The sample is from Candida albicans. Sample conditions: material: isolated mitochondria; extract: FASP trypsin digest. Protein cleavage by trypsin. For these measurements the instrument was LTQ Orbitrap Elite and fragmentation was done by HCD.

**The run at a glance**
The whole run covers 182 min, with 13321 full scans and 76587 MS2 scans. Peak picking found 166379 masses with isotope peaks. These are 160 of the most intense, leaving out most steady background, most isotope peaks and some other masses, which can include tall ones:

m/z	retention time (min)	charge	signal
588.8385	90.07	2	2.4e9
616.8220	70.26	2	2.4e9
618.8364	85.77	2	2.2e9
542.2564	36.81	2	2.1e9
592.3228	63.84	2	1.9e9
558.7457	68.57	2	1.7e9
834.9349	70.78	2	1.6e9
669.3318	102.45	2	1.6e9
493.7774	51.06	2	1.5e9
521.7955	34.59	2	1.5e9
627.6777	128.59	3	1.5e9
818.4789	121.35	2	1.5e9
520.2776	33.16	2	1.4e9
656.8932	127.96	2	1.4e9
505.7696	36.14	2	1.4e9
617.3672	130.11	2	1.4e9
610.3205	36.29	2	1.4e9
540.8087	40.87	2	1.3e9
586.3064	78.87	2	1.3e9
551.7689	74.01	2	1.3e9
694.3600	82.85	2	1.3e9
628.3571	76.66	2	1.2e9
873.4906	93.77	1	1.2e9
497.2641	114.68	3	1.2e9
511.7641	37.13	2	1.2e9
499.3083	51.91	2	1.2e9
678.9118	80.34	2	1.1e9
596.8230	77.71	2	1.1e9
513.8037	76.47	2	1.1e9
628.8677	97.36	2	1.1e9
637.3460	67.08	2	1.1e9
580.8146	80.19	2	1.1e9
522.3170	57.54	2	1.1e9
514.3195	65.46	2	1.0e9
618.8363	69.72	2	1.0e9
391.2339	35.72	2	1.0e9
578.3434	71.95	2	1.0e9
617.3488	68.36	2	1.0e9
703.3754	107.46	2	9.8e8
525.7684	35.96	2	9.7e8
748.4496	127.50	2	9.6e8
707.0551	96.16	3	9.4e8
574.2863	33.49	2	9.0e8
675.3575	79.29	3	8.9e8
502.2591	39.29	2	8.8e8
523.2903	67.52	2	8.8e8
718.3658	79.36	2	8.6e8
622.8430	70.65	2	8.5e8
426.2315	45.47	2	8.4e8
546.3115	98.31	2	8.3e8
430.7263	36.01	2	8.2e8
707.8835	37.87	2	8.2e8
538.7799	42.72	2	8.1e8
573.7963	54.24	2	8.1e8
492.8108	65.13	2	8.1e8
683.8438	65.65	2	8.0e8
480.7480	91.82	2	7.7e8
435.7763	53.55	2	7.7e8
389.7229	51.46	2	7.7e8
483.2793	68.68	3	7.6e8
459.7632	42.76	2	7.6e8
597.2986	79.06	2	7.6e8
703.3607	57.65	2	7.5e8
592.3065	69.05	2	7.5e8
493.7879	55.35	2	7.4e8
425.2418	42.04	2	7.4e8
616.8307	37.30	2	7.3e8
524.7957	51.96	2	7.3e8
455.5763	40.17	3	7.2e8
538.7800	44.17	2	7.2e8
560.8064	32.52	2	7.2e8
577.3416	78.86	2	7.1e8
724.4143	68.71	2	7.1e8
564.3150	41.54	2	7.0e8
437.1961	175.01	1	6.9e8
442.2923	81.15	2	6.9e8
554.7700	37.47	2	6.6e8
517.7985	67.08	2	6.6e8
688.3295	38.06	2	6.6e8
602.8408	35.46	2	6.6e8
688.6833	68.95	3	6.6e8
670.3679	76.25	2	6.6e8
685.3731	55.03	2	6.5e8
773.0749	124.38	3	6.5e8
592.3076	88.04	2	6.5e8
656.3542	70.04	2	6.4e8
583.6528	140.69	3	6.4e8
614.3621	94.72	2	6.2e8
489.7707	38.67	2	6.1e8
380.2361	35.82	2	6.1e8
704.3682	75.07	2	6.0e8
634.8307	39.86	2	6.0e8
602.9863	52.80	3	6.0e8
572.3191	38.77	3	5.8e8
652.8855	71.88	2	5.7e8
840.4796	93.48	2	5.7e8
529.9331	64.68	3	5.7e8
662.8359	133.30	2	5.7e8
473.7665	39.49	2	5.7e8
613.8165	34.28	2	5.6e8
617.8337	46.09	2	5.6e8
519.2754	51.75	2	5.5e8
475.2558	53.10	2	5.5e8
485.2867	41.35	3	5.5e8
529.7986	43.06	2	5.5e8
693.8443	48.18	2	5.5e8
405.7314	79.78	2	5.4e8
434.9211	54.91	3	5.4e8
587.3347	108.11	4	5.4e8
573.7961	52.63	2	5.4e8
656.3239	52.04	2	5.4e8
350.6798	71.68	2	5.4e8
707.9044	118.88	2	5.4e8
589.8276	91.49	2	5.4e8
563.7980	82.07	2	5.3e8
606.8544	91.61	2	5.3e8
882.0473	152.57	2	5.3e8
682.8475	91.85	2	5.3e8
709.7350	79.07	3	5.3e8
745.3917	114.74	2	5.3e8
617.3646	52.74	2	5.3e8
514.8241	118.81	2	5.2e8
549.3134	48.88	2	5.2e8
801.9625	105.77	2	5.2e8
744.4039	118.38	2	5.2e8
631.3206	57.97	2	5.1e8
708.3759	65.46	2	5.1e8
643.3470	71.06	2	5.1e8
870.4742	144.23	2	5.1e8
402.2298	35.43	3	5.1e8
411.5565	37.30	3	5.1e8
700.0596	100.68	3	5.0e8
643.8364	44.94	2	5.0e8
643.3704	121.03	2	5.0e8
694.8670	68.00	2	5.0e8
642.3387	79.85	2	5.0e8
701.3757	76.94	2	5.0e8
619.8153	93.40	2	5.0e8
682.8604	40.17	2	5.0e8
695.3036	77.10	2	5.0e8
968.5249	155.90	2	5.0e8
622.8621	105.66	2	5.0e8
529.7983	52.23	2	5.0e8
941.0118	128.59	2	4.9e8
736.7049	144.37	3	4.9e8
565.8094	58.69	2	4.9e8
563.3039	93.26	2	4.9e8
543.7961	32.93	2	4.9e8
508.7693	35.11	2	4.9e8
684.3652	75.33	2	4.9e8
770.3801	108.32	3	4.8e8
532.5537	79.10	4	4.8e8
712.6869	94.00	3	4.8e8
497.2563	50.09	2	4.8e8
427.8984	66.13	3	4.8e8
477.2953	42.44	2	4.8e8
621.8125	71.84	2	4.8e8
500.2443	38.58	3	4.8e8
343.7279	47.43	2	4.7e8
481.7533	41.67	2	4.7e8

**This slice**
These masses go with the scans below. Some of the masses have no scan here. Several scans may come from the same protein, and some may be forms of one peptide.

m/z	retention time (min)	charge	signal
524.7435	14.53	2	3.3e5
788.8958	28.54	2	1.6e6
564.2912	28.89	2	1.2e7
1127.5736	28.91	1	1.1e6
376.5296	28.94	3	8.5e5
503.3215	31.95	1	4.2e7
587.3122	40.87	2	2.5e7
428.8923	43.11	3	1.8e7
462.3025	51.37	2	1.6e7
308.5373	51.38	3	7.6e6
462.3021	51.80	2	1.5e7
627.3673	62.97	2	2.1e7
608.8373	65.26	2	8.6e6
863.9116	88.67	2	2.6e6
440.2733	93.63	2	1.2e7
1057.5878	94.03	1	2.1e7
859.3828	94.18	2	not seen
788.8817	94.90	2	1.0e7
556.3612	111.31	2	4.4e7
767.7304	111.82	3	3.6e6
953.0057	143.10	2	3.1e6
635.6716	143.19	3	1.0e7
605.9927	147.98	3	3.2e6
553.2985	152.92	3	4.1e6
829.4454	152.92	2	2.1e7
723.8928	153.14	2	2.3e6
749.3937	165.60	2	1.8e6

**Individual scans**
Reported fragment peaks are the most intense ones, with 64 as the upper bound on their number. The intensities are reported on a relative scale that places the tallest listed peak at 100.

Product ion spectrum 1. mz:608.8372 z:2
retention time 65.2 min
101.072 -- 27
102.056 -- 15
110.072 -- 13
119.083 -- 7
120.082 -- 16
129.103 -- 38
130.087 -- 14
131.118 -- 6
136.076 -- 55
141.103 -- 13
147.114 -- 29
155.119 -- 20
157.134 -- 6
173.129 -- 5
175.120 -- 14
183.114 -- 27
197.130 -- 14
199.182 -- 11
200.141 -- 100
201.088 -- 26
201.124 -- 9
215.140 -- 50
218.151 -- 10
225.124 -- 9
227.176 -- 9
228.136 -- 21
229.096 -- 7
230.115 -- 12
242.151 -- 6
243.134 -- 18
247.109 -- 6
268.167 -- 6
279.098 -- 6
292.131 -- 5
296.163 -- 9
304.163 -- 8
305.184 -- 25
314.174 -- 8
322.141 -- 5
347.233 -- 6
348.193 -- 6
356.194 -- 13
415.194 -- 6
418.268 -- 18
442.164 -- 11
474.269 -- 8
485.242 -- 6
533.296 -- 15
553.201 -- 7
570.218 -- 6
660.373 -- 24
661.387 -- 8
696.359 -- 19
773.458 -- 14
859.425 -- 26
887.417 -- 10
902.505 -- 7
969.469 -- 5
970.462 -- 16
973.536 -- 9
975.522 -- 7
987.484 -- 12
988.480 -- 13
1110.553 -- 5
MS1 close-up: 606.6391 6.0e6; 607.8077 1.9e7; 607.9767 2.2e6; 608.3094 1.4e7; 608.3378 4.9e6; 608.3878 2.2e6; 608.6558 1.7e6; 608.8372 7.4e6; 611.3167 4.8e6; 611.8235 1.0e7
Shortlist: unknown

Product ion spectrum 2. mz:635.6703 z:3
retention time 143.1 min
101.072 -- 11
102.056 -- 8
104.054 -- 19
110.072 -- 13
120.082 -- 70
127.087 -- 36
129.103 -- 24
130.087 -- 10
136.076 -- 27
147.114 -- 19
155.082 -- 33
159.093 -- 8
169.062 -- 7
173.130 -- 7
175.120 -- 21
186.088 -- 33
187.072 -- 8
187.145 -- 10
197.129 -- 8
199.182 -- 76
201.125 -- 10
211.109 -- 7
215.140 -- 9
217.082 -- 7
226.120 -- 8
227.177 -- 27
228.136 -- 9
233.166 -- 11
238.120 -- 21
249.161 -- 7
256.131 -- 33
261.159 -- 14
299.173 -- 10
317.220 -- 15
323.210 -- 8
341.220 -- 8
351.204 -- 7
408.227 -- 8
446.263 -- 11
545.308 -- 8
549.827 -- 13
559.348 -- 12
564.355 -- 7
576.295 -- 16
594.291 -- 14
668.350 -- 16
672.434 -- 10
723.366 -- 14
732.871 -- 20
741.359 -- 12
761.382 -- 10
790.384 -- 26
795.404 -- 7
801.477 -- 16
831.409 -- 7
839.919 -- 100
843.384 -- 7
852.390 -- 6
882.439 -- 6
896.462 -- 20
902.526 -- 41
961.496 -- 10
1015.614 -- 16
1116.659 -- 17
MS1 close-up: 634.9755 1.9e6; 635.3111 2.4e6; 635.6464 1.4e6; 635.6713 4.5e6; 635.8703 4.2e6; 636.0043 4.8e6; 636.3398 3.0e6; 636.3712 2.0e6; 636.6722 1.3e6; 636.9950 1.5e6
Shortlist:
  IIVDEVRDEIFGVMNR (very high)
From: mRNA decay factor PAT1 domain-containing protein (CAALFM_C404870CA, A0A1D8PM60)
Fragment assignments: 839.919 y14^2, 199.182 a2, 120.082 immonium F, 227.177 b2, 790.384 y13^2, 175.120 y1, 732.871 y12^2, 896.462 y15^2, 104.054 immonium M, 576.295 y5, 668.350 y11^2, 723.366 y6, 102.056 immonium E, 831.409 y14-NH3^2
Likely also present: ANIFLTDMGAQFGEFNK, charge 3, m/z 634.98; its peaks: 147.114 y1, 186.088 b2, 261.159 y2, 299.173 b3, 408.227 y3, 594.291 y5, 741.359 y6

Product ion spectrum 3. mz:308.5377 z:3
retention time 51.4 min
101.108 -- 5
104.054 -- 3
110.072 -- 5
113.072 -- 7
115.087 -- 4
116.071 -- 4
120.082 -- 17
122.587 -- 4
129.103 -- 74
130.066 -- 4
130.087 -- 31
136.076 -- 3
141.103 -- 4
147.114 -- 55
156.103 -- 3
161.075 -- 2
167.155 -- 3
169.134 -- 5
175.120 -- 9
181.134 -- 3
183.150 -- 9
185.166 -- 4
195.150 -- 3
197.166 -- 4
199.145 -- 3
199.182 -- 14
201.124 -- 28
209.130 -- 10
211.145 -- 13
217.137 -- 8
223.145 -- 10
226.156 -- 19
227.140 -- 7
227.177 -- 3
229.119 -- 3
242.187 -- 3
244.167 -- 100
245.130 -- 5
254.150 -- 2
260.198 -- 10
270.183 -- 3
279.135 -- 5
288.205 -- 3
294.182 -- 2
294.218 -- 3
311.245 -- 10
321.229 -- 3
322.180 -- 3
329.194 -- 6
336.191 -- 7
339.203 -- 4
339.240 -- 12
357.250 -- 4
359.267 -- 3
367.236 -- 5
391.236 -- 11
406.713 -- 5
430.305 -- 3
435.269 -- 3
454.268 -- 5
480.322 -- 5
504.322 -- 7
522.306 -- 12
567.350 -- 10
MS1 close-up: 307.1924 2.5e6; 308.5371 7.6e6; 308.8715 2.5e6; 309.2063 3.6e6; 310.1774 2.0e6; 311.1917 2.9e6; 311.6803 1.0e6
Shortlist:
  DIKPLIPK (very high)
From: Thioredoxin-like protein 1 (CAALFM_C101300WA, Q5A915)
Fragment assignments: 244.167 y2, 129.103 y1-H2O, 147.114 y1, 130.087 y1-NH3, 201.124 a2, 226.156 y2-H2O, 339.240 y3-H2O, 567.350 b5, 227.140 y2-NH3, 101.108 immonium K, 454.268 b4, 122.587 y2^2, 357.250 y3, 339.203 b3-H2O, 229.119 b2

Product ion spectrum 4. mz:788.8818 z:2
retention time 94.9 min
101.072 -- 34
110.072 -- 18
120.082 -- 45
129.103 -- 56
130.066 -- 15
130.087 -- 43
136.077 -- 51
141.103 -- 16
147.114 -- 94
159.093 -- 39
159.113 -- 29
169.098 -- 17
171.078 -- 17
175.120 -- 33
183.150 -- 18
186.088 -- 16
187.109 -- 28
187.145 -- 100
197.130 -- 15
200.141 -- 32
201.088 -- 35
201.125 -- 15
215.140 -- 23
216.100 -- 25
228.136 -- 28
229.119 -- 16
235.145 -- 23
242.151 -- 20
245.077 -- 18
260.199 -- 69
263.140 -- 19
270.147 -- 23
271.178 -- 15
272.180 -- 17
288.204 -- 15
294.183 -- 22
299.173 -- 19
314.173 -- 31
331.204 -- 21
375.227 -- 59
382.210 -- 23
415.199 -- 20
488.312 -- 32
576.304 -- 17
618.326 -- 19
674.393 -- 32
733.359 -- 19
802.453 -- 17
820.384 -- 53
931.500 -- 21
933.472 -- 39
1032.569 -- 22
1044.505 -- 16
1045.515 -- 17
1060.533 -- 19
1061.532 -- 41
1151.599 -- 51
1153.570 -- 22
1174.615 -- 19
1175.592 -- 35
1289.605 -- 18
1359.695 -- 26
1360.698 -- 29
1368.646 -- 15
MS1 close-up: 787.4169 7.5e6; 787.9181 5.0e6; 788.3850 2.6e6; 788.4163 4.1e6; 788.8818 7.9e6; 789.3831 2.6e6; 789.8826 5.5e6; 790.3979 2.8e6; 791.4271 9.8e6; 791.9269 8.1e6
Shortlist:
  VSTNDEEQWLDIK (very high)
From: Thioredoxin-like protein 1 (CAALFM_C101300WA, Q5A915)
Fragment assignments: 147.114 y1, 260.199 y2, 375.227 y3, 129.103 y1-H2O, 130.087 y1-NH3, 159.093 immonium W, 101.072 immonium Q, 488.312 y4, 674.393 y5, 159.113 a2, 187.109 b2, 270.147 b3-H2O, 931.500 y7, 415.199 internal-WLD, 1060.533 y8, 1289.605 y10, 169.098 b2-H2O, 802.453 y6
Likely also present: TIGGALQISDNSELR, charge 2, m/z 787.42; its peaks: 175.120 y1, 215.140 b2, 288.204 y2, 618.326 y5, 820.384 y7, 933.472 y8, 1061.532 y9, 1174.615 y10, 1359.695 y13

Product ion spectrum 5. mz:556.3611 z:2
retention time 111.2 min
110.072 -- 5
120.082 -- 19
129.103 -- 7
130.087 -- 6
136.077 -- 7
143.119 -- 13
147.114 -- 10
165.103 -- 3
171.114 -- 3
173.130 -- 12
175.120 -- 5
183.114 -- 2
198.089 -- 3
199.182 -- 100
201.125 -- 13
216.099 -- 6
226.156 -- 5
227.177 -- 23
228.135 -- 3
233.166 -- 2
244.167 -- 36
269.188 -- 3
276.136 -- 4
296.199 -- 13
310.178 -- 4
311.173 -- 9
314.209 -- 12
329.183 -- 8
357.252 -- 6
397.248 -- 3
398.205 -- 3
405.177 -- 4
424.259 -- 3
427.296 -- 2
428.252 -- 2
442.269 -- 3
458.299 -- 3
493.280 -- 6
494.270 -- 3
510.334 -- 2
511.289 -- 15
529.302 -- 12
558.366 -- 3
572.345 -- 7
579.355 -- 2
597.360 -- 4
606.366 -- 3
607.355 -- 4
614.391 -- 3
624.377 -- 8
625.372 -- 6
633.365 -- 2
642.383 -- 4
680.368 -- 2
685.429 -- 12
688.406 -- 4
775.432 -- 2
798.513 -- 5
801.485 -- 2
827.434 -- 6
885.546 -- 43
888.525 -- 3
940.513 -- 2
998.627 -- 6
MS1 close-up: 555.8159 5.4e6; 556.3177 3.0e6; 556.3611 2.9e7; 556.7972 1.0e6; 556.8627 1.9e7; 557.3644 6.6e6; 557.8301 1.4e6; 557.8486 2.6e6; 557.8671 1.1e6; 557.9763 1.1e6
Shortlist:
  IISLLNTLPK (very high)
From: Cytochrome B pre-mRNA-processing protein 6 (CAALFM_C207800WA, Q5A2K4)
Fragment assignments: 199.182 a2, 885.546 y8, 244.167 y2, 227.177 b2, 201.125 internal-IS, 296.199 b3-H2O, 173.130 internal-IS-CO, 314.209 b3, 685.429 y6, 147.114 y1, 311.173 internal-LNT-H2O, 329.183 internal-LNT, 129.103 y1-H2O, 572.345 y5, 130.087 y1-NH3, 998.627 y9, 357.252 y3, 216.099 internal-NT, 226.156 y2-H2O, 798.513 y7, 198.089 internal-NT-H2O, 228.135 internal-LN, 458.299 y4, 442.269 internal-LLNT, 427.296 b4, 428.252 internal-SLLN, 183.114 internal-IS-H2O

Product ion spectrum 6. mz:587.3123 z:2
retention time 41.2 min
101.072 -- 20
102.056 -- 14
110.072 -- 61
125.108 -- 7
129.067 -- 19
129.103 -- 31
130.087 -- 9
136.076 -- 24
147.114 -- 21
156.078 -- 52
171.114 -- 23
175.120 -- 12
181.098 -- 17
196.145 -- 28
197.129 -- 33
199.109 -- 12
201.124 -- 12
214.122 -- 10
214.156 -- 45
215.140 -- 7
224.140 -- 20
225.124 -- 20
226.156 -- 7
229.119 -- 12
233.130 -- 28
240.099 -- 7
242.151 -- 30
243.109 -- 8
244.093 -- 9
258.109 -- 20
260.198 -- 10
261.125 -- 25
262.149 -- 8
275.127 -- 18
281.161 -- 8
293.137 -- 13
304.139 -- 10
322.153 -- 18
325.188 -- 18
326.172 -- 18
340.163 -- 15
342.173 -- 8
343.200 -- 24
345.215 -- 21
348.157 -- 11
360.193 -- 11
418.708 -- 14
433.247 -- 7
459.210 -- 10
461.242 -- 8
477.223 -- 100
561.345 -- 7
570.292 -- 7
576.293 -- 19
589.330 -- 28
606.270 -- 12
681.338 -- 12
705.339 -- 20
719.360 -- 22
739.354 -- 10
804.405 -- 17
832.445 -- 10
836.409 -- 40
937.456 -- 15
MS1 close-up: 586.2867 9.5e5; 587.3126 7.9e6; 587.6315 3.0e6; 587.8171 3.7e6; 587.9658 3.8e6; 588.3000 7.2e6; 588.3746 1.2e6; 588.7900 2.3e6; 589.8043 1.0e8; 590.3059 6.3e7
Shortlist:
  VNQISEQDLK (high)
From: Cytochrome B pre-mRNA-processing protein 6 (CAALFM_C207800WA, Q5A2K4)
Fragment assignments: 129.103 y1-H2O, 719.360 y6, 147.114 y1, 101.072 immonium Q, 102.056 immonium E, 214.122 b2, 832.445 y7, 260.198 y2, 130.087 y1-NH3

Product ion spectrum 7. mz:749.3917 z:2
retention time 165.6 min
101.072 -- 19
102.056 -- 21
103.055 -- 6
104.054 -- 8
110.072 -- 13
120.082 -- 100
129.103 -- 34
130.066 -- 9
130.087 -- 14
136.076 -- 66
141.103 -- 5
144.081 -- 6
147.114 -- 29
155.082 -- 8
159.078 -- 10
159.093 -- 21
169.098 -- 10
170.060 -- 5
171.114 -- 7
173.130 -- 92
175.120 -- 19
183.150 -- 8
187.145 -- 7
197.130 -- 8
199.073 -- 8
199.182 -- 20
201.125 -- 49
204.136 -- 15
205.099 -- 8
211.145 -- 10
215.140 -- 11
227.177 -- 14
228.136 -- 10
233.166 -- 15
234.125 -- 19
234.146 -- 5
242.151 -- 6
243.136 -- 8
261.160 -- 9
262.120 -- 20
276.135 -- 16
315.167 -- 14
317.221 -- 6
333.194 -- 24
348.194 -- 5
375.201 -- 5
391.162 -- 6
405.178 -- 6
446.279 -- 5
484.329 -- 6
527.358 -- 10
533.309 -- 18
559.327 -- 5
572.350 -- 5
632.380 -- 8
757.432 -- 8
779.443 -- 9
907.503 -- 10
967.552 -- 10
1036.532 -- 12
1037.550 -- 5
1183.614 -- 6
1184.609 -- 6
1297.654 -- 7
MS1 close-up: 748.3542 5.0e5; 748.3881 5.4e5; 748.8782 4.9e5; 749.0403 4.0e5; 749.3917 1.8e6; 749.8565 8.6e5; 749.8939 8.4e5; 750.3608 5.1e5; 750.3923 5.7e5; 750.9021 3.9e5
Shortlist:
  SLNFEQFVSLWK (very high)
From: EF-hand domain-containing protein (CAALFM_C208020CA, Q5A2T4)
Fragment assignments: 120.082 immonium F, 173.130 a2, 201.125 b2, 129.103 y1-H2O, 147.114 y1, 333.194 y2, 102.056 immonium E, 159.093 immonium W, 262.120 internal-NF, 234.125 internal-NF-CO, 101.072 immonium Q, 533.309 y4, 276.135 internal-QF, 130.087 y1-NH3, 315.167 b3, 1036.532 y8, 228.136 internal-LN, 907.503 y7, 779.443 y6, 632.380 y5, 1297.654 y10, 1184.609 y9 iso1, 391.162 internal-NFE, 405.178 internal-FEQ, 1183.614 y9, 446.279 y3, 375.201 internal-LNF

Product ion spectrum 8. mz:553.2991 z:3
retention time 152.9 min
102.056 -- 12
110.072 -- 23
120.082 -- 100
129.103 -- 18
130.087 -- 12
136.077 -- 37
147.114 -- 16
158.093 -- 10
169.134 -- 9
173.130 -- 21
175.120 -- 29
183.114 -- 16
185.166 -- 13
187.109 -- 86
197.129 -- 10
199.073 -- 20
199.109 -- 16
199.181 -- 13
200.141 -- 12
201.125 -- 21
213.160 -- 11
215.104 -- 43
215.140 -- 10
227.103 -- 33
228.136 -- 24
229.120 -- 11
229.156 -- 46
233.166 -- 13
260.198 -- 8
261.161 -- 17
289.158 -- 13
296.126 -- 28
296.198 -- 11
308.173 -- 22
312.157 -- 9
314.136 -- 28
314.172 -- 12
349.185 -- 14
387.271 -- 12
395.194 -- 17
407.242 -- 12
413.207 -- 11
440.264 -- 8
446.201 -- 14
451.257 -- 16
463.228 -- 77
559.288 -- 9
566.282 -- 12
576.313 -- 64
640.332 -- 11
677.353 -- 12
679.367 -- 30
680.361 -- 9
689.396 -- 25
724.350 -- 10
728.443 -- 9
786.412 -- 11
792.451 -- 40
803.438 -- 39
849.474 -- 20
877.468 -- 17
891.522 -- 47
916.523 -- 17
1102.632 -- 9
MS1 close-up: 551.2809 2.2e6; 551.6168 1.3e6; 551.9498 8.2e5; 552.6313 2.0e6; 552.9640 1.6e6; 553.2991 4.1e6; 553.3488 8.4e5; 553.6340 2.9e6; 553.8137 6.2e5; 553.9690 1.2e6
Shortlist:
  ESLPESVLNLLNSSR (very high)
From: Pyridoxal 5'-phosphate synthase (CAALFM_C502140CA, Q5AGF9)
Fragment assignments: 463.228 y4, 576.313 y5, 803.438 y7, 175.120 y1, 314.136 internal-PES, 296.126 internal-PES-H2O, 689.396 y6, 199.073 b2-H2O, 916.523 y8, 349.185 y3, 446.201 y4-NH3, 102.056 a1, 413.207 internal-PESV, 786.412 y7-NH3, 640.332 internal-PESVLN, 724.350 b7-H2O, 158.093 y1-NH3, 559.288 y5-NH3, 1102.632 y10, 312.157 b3-H2O

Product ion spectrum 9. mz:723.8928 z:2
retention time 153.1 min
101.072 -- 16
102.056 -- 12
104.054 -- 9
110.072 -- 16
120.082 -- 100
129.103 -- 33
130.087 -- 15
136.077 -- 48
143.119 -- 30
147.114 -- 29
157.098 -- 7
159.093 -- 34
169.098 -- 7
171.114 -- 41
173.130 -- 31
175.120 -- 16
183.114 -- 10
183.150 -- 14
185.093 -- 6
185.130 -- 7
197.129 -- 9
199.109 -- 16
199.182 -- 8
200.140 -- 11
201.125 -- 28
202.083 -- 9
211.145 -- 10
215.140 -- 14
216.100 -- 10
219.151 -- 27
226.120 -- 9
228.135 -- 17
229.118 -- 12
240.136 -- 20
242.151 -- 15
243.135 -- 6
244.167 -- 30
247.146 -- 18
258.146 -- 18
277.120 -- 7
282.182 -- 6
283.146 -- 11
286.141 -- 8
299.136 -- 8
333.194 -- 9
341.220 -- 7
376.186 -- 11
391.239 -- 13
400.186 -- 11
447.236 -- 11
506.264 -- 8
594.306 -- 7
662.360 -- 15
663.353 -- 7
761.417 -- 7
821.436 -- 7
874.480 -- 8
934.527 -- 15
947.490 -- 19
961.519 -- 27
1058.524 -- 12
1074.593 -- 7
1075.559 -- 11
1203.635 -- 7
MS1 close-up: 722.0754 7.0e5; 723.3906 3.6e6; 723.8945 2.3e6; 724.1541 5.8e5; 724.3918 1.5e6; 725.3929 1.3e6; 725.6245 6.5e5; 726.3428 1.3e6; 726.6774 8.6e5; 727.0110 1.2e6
Shortlist:
  TPSNILNIFNWK (very high)
From: RING-CH-type domain-containing protein (CAALFM_C307030CA, Q5ADP4)
Fragment assignments: 120.082 immonium F, 171.114 a2, 159.093 immonium W, 129.103 y1-H2O, 147.114 y1, 258.146 a3, 199.109 b2, 934.527 y7, 130.087 y1-NH3, 400.186 b4, 447.236 y3, 333.194 y2, 299.136 internal-PSN, 286.141 b3, 821.436 y6, 594.306 y4, 341.220 internal-NIL
Likely also present: GISIQGEVGVDFPK, charge 2, m/z 723.39; its peaks: 244.167 y2, 391.239 y3, 506.264 y4, 662.360 y6, 947.490 y9

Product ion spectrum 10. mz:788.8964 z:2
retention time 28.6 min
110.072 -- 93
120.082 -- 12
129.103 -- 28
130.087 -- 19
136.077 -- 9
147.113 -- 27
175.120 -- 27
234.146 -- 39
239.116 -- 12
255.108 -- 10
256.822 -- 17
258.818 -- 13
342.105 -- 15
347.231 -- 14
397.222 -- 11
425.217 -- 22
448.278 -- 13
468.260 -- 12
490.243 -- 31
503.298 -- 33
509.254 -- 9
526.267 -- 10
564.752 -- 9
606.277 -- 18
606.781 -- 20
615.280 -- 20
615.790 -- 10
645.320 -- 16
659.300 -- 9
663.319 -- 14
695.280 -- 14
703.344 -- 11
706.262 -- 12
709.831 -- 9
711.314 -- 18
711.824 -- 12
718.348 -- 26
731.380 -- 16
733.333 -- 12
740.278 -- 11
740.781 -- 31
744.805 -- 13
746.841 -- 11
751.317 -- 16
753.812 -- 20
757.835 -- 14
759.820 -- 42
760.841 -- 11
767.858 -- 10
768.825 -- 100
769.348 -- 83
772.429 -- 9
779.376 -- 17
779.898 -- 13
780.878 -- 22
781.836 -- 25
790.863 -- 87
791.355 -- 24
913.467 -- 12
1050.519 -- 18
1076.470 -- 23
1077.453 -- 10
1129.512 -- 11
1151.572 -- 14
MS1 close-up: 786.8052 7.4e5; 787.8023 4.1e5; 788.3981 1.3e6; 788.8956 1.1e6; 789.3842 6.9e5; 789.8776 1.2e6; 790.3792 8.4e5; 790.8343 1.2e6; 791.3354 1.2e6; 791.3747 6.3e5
Shortlist:
  SSLHTHSSYQTLSK picked at isotope +1 (very high)
From: RING-CH-type domain-containing protein (CAALFM_C307030CA, Q5ADP4)
Fragment assignments: 110.072 immonium H, 234.146 y2, 129.103 y1-H2O, 147.113 y1, 425.217 b4, 606.781 b11-H2O^2 iso1, 615.280 b11^2, 130.087 y1-NH3, 1050.519 y9, 606.277 b11-H2O^2, 779.376 p-H2O^2, 645.320 b6-H2O, 663.319 b6, 1151.572 y10, 347.231 y3, 448.278 y4, 913.467 y8, 397.222 a4, 526.267 b5, 136.077 immonium Y, 564.752 b10^2

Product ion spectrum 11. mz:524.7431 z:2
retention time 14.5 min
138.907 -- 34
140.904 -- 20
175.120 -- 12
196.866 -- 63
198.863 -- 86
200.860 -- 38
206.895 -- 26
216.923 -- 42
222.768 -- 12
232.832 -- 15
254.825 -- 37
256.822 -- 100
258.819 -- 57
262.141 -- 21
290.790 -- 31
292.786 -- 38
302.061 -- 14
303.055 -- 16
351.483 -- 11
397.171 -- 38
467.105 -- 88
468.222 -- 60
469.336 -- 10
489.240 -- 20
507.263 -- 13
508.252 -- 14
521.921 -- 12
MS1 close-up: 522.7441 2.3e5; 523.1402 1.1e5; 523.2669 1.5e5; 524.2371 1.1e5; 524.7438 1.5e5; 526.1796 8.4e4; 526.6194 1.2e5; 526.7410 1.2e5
Shortlist: no reliable match

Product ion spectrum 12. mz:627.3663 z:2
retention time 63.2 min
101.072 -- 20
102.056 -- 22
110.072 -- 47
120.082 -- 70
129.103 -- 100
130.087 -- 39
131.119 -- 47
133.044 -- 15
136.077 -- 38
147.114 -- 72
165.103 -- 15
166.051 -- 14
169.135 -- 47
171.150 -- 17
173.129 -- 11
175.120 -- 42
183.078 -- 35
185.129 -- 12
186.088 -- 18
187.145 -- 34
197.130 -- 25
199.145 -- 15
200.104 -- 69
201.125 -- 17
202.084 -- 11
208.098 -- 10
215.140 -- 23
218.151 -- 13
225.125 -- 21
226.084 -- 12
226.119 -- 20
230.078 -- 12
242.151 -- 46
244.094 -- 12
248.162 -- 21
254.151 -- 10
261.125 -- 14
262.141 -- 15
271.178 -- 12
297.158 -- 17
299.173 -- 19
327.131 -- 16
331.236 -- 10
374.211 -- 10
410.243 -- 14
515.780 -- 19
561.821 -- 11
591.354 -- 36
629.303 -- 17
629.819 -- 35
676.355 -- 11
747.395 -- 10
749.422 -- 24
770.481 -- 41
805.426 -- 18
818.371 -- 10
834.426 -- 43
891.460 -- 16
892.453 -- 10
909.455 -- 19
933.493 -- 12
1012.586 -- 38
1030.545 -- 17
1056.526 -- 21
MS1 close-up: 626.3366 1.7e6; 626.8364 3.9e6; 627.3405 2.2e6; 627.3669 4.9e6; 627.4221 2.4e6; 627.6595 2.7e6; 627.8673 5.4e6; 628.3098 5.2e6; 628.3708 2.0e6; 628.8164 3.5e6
Shortlist:
  IQGANPQALITK (high)
From: Thioredoxin-like protein 1 (CAALFM_C101300WA, Q5A915)
Fragment assignments: 129.103 y1-H2O, 147.114 y1, 242.151 b2, 770.481 y7, 130.087 y1-NH3, 1012.586 y10, 225.125 b2-NH3, 248.162 y2, 101.072 immonium Q, 299.173 b3, 297.158 internal-PQA, 410.243 internal-PQAL, 271.178 a3, 561.821 y11-H2O^2

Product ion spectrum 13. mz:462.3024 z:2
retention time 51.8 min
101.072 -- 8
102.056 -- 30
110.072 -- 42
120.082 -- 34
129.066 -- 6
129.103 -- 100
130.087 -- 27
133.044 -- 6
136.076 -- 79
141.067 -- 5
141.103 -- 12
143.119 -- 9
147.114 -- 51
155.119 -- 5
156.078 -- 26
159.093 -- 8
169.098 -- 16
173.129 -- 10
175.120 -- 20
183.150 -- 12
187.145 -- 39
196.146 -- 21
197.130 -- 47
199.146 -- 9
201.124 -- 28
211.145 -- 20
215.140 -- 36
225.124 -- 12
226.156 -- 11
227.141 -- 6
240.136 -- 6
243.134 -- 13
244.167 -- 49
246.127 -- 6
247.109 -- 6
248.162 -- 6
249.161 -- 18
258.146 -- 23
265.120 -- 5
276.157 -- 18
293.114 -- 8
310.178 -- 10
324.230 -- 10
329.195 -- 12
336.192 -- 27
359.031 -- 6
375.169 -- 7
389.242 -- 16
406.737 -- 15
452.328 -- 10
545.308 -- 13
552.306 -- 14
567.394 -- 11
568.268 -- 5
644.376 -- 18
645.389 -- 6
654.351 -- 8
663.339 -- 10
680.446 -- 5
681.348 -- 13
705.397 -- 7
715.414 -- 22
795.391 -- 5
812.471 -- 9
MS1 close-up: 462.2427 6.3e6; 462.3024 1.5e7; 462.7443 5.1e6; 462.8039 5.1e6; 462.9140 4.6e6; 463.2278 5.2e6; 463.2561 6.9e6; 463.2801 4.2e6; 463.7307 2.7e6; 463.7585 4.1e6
Shortlist:
  DIKPLIPK (high)
From: Thioredoxin-like protein 1 (CAALFM_C101300WA, Q5A915)
Fragment assignments: 129.103 y1-H2O, 147.114 y1, 244.167 y2, 201.124 a2, 130.087 y1-NH3, 389.242 b7^2, 567.394 y5, 226.156 y2-H2O, 452.328 y4-H2O, 227.141 y2-NH3, 680.446 b6

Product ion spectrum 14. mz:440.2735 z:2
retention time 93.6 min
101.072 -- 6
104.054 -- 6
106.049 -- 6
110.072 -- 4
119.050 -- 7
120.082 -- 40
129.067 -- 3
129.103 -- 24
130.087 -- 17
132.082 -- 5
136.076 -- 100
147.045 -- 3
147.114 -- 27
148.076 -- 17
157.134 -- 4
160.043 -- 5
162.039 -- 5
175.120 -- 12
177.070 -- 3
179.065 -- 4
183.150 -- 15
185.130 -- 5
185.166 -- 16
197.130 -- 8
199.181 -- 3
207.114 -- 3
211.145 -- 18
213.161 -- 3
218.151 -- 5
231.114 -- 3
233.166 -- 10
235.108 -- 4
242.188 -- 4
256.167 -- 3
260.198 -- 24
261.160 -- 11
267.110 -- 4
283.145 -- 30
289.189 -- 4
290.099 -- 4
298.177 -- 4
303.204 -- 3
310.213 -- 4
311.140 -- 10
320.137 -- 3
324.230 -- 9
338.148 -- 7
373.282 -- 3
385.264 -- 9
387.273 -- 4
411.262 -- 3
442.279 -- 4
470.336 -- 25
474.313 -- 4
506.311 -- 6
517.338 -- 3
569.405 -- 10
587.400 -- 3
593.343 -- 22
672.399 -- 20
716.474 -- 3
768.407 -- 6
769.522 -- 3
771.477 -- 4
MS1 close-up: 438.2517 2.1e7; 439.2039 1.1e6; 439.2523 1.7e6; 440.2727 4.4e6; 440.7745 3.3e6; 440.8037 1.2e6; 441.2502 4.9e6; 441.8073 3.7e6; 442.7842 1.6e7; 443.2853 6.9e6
Shortlist:
  YFVPILK (very high)
From: Hch1p (HCH1, A0A1D8PPR5)
Fragment assignments: 136.076 immonium Y, 120.082 immonium F, 283.145 a2, 147.114 y1, 470.336 y4, 129.103 y1-H2O, 260.198 y2, 211.145 internal-PI, 130.087 y1-NH3, 183.150 internal-PI-CO, 569.405 y5, 311.140 b2, 324.230 internal-PIL, 197.130 internal-VP, 242.188 y2-H2O, 310.213 internal-VPI, 716.474 y6, 373.282 y3

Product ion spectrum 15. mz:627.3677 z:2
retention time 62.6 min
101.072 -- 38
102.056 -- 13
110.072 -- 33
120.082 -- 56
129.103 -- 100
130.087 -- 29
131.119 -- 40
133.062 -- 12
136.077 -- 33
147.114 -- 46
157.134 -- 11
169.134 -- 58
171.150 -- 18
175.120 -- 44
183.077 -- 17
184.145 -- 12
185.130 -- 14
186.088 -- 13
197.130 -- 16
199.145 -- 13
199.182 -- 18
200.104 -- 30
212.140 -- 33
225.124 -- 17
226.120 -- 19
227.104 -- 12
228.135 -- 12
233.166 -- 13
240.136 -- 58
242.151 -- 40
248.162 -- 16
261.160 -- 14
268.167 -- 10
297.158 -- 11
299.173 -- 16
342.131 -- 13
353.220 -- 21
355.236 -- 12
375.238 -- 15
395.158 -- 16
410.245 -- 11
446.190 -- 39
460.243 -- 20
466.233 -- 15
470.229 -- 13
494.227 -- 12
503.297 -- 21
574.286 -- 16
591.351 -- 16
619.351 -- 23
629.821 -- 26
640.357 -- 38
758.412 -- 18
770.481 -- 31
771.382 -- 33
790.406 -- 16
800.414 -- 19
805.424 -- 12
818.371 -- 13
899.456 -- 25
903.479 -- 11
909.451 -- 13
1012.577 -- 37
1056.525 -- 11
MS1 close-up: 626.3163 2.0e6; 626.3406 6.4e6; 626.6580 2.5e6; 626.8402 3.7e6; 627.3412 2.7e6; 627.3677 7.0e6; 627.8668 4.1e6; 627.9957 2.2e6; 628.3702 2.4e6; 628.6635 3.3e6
Same precursor as scan 12. Shared peaks include scan 12's b2, b3, y1, y2, y7 and y10.
Shortlist:
  IQGANPQALITK (high)
From: Thioredoxin-like protein 1 (CAALFM_C101300WA, Q5A915)
Fragment assignments: 129.103 y1-H2O, 147.114 y1, 242.151 b2, 101.072 immonium Q, 1012.577 y10, 770.481 y7, 130.087 y1-NH3, 225.124 b2-NH3, 299.173 b3, 248.162 y2

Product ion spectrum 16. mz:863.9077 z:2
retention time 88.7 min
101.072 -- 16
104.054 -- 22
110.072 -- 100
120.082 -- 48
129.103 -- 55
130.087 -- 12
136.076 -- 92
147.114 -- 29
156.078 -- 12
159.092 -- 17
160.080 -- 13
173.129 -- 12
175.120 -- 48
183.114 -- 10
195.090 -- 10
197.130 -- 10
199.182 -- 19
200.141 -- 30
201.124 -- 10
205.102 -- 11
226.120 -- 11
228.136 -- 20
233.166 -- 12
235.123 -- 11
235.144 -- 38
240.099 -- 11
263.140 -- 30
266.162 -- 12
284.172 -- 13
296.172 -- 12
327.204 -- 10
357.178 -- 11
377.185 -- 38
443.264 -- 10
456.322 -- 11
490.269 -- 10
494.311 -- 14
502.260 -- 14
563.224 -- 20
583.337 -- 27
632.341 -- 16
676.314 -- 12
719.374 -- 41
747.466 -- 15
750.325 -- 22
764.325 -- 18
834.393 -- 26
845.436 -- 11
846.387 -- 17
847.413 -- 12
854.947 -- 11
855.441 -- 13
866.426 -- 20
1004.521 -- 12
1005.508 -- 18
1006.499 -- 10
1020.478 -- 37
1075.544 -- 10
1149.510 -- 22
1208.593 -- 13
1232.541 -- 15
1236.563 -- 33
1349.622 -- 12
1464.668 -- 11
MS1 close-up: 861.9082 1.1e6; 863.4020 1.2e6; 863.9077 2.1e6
Shortlist: none found

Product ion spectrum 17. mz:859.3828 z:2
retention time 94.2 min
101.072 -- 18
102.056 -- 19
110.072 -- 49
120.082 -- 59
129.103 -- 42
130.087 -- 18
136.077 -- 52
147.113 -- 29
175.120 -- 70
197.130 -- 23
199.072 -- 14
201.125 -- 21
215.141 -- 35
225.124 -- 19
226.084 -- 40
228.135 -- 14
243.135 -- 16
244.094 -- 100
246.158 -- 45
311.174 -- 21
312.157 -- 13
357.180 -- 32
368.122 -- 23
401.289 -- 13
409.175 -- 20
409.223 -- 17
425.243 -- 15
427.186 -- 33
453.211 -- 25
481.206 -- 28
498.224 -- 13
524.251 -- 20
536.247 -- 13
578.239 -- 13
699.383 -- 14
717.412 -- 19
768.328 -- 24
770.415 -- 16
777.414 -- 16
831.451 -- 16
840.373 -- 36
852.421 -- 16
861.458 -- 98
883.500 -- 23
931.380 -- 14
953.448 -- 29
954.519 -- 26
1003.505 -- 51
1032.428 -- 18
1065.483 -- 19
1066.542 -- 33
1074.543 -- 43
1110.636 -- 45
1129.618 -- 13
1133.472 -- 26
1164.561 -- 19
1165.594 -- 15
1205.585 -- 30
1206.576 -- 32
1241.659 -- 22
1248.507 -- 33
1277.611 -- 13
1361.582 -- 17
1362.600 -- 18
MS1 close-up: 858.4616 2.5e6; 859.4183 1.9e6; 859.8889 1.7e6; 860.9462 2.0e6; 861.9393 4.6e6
Shortlist:
  ENIIDTTYEDDSFR (very high)
From: Hch1p (HCH1, A0A1D8PPR5)
Fragment assignments: 244.094 b2, 175.120 y1, 120.082 immonium F, 136.077 immonium Y, 226.084 b2-H2O, 1248.507 y10, 357.180 b3, 1133.472 y9, 768.328 y6, 524.251 y4, 102.056 a1, 1032.428 y8, 409.223 y3, 1361.582 y11, 931.380 y7

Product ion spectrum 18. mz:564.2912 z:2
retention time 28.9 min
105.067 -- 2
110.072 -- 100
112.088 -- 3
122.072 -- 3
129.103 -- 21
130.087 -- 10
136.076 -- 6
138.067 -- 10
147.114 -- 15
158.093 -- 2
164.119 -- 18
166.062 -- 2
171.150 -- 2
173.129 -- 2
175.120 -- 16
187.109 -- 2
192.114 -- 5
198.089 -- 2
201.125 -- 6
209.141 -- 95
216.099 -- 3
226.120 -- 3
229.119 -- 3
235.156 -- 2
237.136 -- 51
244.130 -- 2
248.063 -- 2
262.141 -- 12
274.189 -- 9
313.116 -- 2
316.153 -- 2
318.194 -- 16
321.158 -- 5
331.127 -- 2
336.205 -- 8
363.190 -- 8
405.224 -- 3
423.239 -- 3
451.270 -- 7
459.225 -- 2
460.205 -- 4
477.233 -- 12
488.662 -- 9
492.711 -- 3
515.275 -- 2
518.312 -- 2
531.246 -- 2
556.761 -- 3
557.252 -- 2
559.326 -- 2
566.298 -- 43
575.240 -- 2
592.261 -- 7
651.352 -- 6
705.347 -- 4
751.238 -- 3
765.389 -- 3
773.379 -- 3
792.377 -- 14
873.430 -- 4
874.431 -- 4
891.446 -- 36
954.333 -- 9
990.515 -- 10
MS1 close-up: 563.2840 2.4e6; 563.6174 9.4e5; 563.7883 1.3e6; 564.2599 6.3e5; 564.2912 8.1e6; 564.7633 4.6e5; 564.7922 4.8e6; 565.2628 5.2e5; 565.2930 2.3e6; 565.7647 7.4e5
Shortlist:
  HVVSLDNTDK (very high)
From: Thioredoxin-like protein 1 (CAALFM_C101300WA, Q5A915)
Fragment assignments: 110.072 immonium H, 209.141 a2, 237.136 b2, 891.446 y8, 129.103 y1-H2O, 318.194 b3-H2O, 147.114 y1, 792.377 y7, 477.233 y4, 262.141 y2, 130.087 y1-NH3, 990.515 y9, 363.190 y3, 336.205 b3, 592.261 y5, 651.352 b6, 201.125 internal-SL, 705.347 y6, 874.431 y8-H2O iso1, 873.430 y8-H2O, 460.205 y4-NH3, 216.099 internal-NT, 423.239 b4, 765.389 b7, 229.119 internal-LD, 405.224 b4-H2O, 316.153 internal-SLD, 518.312 b5-H2O, 313.116 internal-DNT-H2O, 173.129 internal-SL-CO, 331.127 internal-DNT, 187.109 internal-VS, 198.089 internal-NT-H2O, 575.240 y5-NH3, 459.225 y4-H2O, 244.130 y2-H2O

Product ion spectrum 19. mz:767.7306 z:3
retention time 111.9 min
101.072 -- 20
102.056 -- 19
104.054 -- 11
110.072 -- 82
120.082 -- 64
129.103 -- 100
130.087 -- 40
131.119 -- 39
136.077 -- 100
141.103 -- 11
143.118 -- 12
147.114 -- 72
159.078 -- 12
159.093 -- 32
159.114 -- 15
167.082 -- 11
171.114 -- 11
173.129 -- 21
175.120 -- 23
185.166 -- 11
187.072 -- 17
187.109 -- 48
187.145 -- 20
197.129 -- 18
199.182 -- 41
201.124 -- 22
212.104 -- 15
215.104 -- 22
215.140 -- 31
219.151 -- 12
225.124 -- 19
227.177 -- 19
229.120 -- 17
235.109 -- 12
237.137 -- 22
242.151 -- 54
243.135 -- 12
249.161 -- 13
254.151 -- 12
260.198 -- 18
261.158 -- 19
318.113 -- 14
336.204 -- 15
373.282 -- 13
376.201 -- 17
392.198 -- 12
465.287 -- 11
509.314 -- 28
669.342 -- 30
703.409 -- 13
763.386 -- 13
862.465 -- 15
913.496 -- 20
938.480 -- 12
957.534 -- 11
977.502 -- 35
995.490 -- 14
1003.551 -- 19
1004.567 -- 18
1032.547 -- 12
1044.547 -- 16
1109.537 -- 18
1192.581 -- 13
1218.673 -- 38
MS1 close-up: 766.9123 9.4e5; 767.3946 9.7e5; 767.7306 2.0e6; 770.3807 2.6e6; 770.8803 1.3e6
Shortlist: not identified

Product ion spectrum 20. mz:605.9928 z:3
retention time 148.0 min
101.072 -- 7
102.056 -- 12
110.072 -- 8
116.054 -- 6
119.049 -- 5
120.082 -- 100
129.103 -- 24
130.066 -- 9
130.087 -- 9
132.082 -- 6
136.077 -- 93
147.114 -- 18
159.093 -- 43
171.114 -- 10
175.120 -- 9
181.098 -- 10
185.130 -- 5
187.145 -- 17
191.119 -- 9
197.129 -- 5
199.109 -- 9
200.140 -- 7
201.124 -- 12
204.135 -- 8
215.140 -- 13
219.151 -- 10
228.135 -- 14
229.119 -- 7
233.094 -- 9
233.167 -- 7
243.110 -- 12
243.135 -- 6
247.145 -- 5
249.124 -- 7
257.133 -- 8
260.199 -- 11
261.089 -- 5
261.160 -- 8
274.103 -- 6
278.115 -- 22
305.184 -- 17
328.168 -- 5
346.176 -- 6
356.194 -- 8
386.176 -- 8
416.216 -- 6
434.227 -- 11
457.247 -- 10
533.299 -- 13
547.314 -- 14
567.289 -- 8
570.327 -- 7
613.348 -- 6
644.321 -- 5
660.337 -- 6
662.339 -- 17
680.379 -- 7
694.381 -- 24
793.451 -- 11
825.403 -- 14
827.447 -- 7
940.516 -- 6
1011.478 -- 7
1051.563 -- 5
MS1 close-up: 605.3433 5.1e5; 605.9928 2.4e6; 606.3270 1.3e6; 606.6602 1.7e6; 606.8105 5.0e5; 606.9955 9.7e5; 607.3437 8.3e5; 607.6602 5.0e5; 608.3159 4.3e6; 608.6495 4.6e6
Shortlist:
  YNITSVPTFVFLETGK (very high)
From: Thioredoxin-like protein 1 (CAALFM_C101300WA, Q5A915)
Fragment assignments: 120.082 immonium F, 136.077 immonium Y, 129.103 y1-H2O, 694.381 y6, 278.115 b2, 147.114 y1, 187.145 internal-IT-CO, 305.184 y3, 547.314 y5, 228.135 internal-NI, 215.140 internal-IT, 102.056 immonium E, 793.451 y7, 434.227 y4, 181.098 internal-PT-H2O, 219.151 internal-FV-CO, 171.114 internal-PT-CO, 130.087 y1-NH3, 199.109 internal-PT, 204.135 y2, 261.160 internal-FL, 200.140 internal-NI-CO, 233.167 internal-FL-CO, 249.124 internal-TF, 940.516 y8, 243.135 internal-LE, 660.337 b6-H2O, 416.216 y4-H2O, 346.176 internal-PTF, 247.145 internal-FV, 328.168 internal-PTF-H2O, 197.129 internal-VP, 261.089 b2-NH3

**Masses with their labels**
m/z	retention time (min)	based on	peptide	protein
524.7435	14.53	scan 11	no label	-
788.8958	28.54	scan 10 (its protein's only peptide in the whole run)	SSLHTHSSYQTLSK picked at isotope +1	RING-CH-type domain-containing protein (Q5ADP4) (rests on one peptide)
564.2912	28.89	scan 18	HVVSLDNTDK	Thioredoxin-like protein 1 (Q5A915)
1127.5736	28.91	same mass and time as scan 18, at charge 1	HVVSLDNTDK	Thioredoxin-like protein 1 (Q5A915)
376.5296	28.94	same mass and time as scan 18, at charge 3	HVVSLDNTDK	Thioredoxin-like protein 1 (Q5A915)
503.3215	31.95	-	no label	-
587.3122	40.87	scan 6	VNQISEQDLK	Cytochrome B pre-mRNA-processing protein 6 (Q5A2K4)
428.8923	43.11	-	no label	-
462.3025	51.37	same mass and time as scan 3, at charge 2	DIKPLIPK	Thioredoxin-like protein 1 (Q5A915)
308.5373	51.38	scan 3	DIKPLIPK	Thioredoxin-like protein 1 (Q5A915)
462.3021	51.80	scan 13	DIKPLIPK	Thioredoxin-like protein 1 (Q5A915)
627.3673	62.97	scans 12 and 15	IQGANPQALITK	Thioredoxin-like protein 1 (Q5A915)
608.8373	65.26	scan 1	no label	-
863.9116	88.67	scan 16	no label	-
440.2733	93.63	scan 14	YFVPILK	HCH1
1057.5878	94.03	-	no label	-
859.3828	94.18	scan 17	ENIIDTTYEDDSFR	HCH1
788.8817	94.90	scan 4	VSTNDEEQWLDIK	Thioredoxin-like protein 1 (Q5A915)
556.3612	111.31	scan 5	IISLLNTLPK	Cytochrome B pre-mRNA-processing protein 6 (Q5A2K4)
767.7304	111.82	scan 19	no label	-
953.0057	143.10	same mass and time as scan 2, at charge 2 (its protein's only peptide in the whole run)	IIVDEVRDEIFGVMNR	mRNA decay factor PAT1 domain-containing protein (A0A1D8PM60) (rests on one peptide)
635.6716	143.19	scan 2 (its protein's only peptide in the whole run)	IIVDEVRDEIFGVMNR	mRNA decay factor PAT1 domain-containing protein (A0A1D8PM60) (rests on one peptide)
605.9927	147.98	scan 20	YNITSVPTFVFLETGK	Thioredoxin-like protein 1 (Q5A915)
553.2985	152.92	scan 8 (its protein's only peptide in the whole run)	ESLPESVLNLLNSSR	Pyridoxal 5'-phosphate synthase (Q5AGF9) (rests on one peptide)
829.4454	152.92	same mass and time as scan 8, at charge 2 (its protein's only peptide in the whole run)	ESLPESVLNLLNSSR	Pyridoxal 5'-phosphate synthase (Q5AGF9) (rests on one peptide)
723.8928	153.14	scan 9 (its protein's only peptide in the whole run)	TPSNILNIFNWK	RING-CH-type domain-containing protein (Q5ADP4) (rests on one peptide)
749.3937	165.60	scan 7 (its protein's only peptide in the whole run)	SLNFEQFVSLWK	EF-hand domain-containing protein (Q5A2T4) (rests on one peptide)

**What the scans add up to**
- Scans 3, 4, 12, 13, 15, 18 and 20: 5 peptides of Thioredoxin-like protein 1 (CAALFM_C101300WA, Q5A915). These scans cover residues 68-83, 88-99, 131-138, 168-177 and 264-276 of its 327 residues.
- Scans 5 and 6: 2 peptides of Cytochrome B pre-mRNA-processing protein 6 (CAALFM_C207800WA, Q5A2K4). These scans cover residues 11-20 and 43-52 of its 112 residues.
- Scans 9 and 10: 2 peptides of RING-CH-type domain-containing protein (CAALFM_C307030CA, Q5ADP4). These scans cover residues 332-345 and 459-470 of its 842 residues.
- Scans 14 and 17: 2 peptides of Hch1p (HCH1, A0A1D8PPR5). These scans cover residues 26-39 and 123-129 of its 152 residues.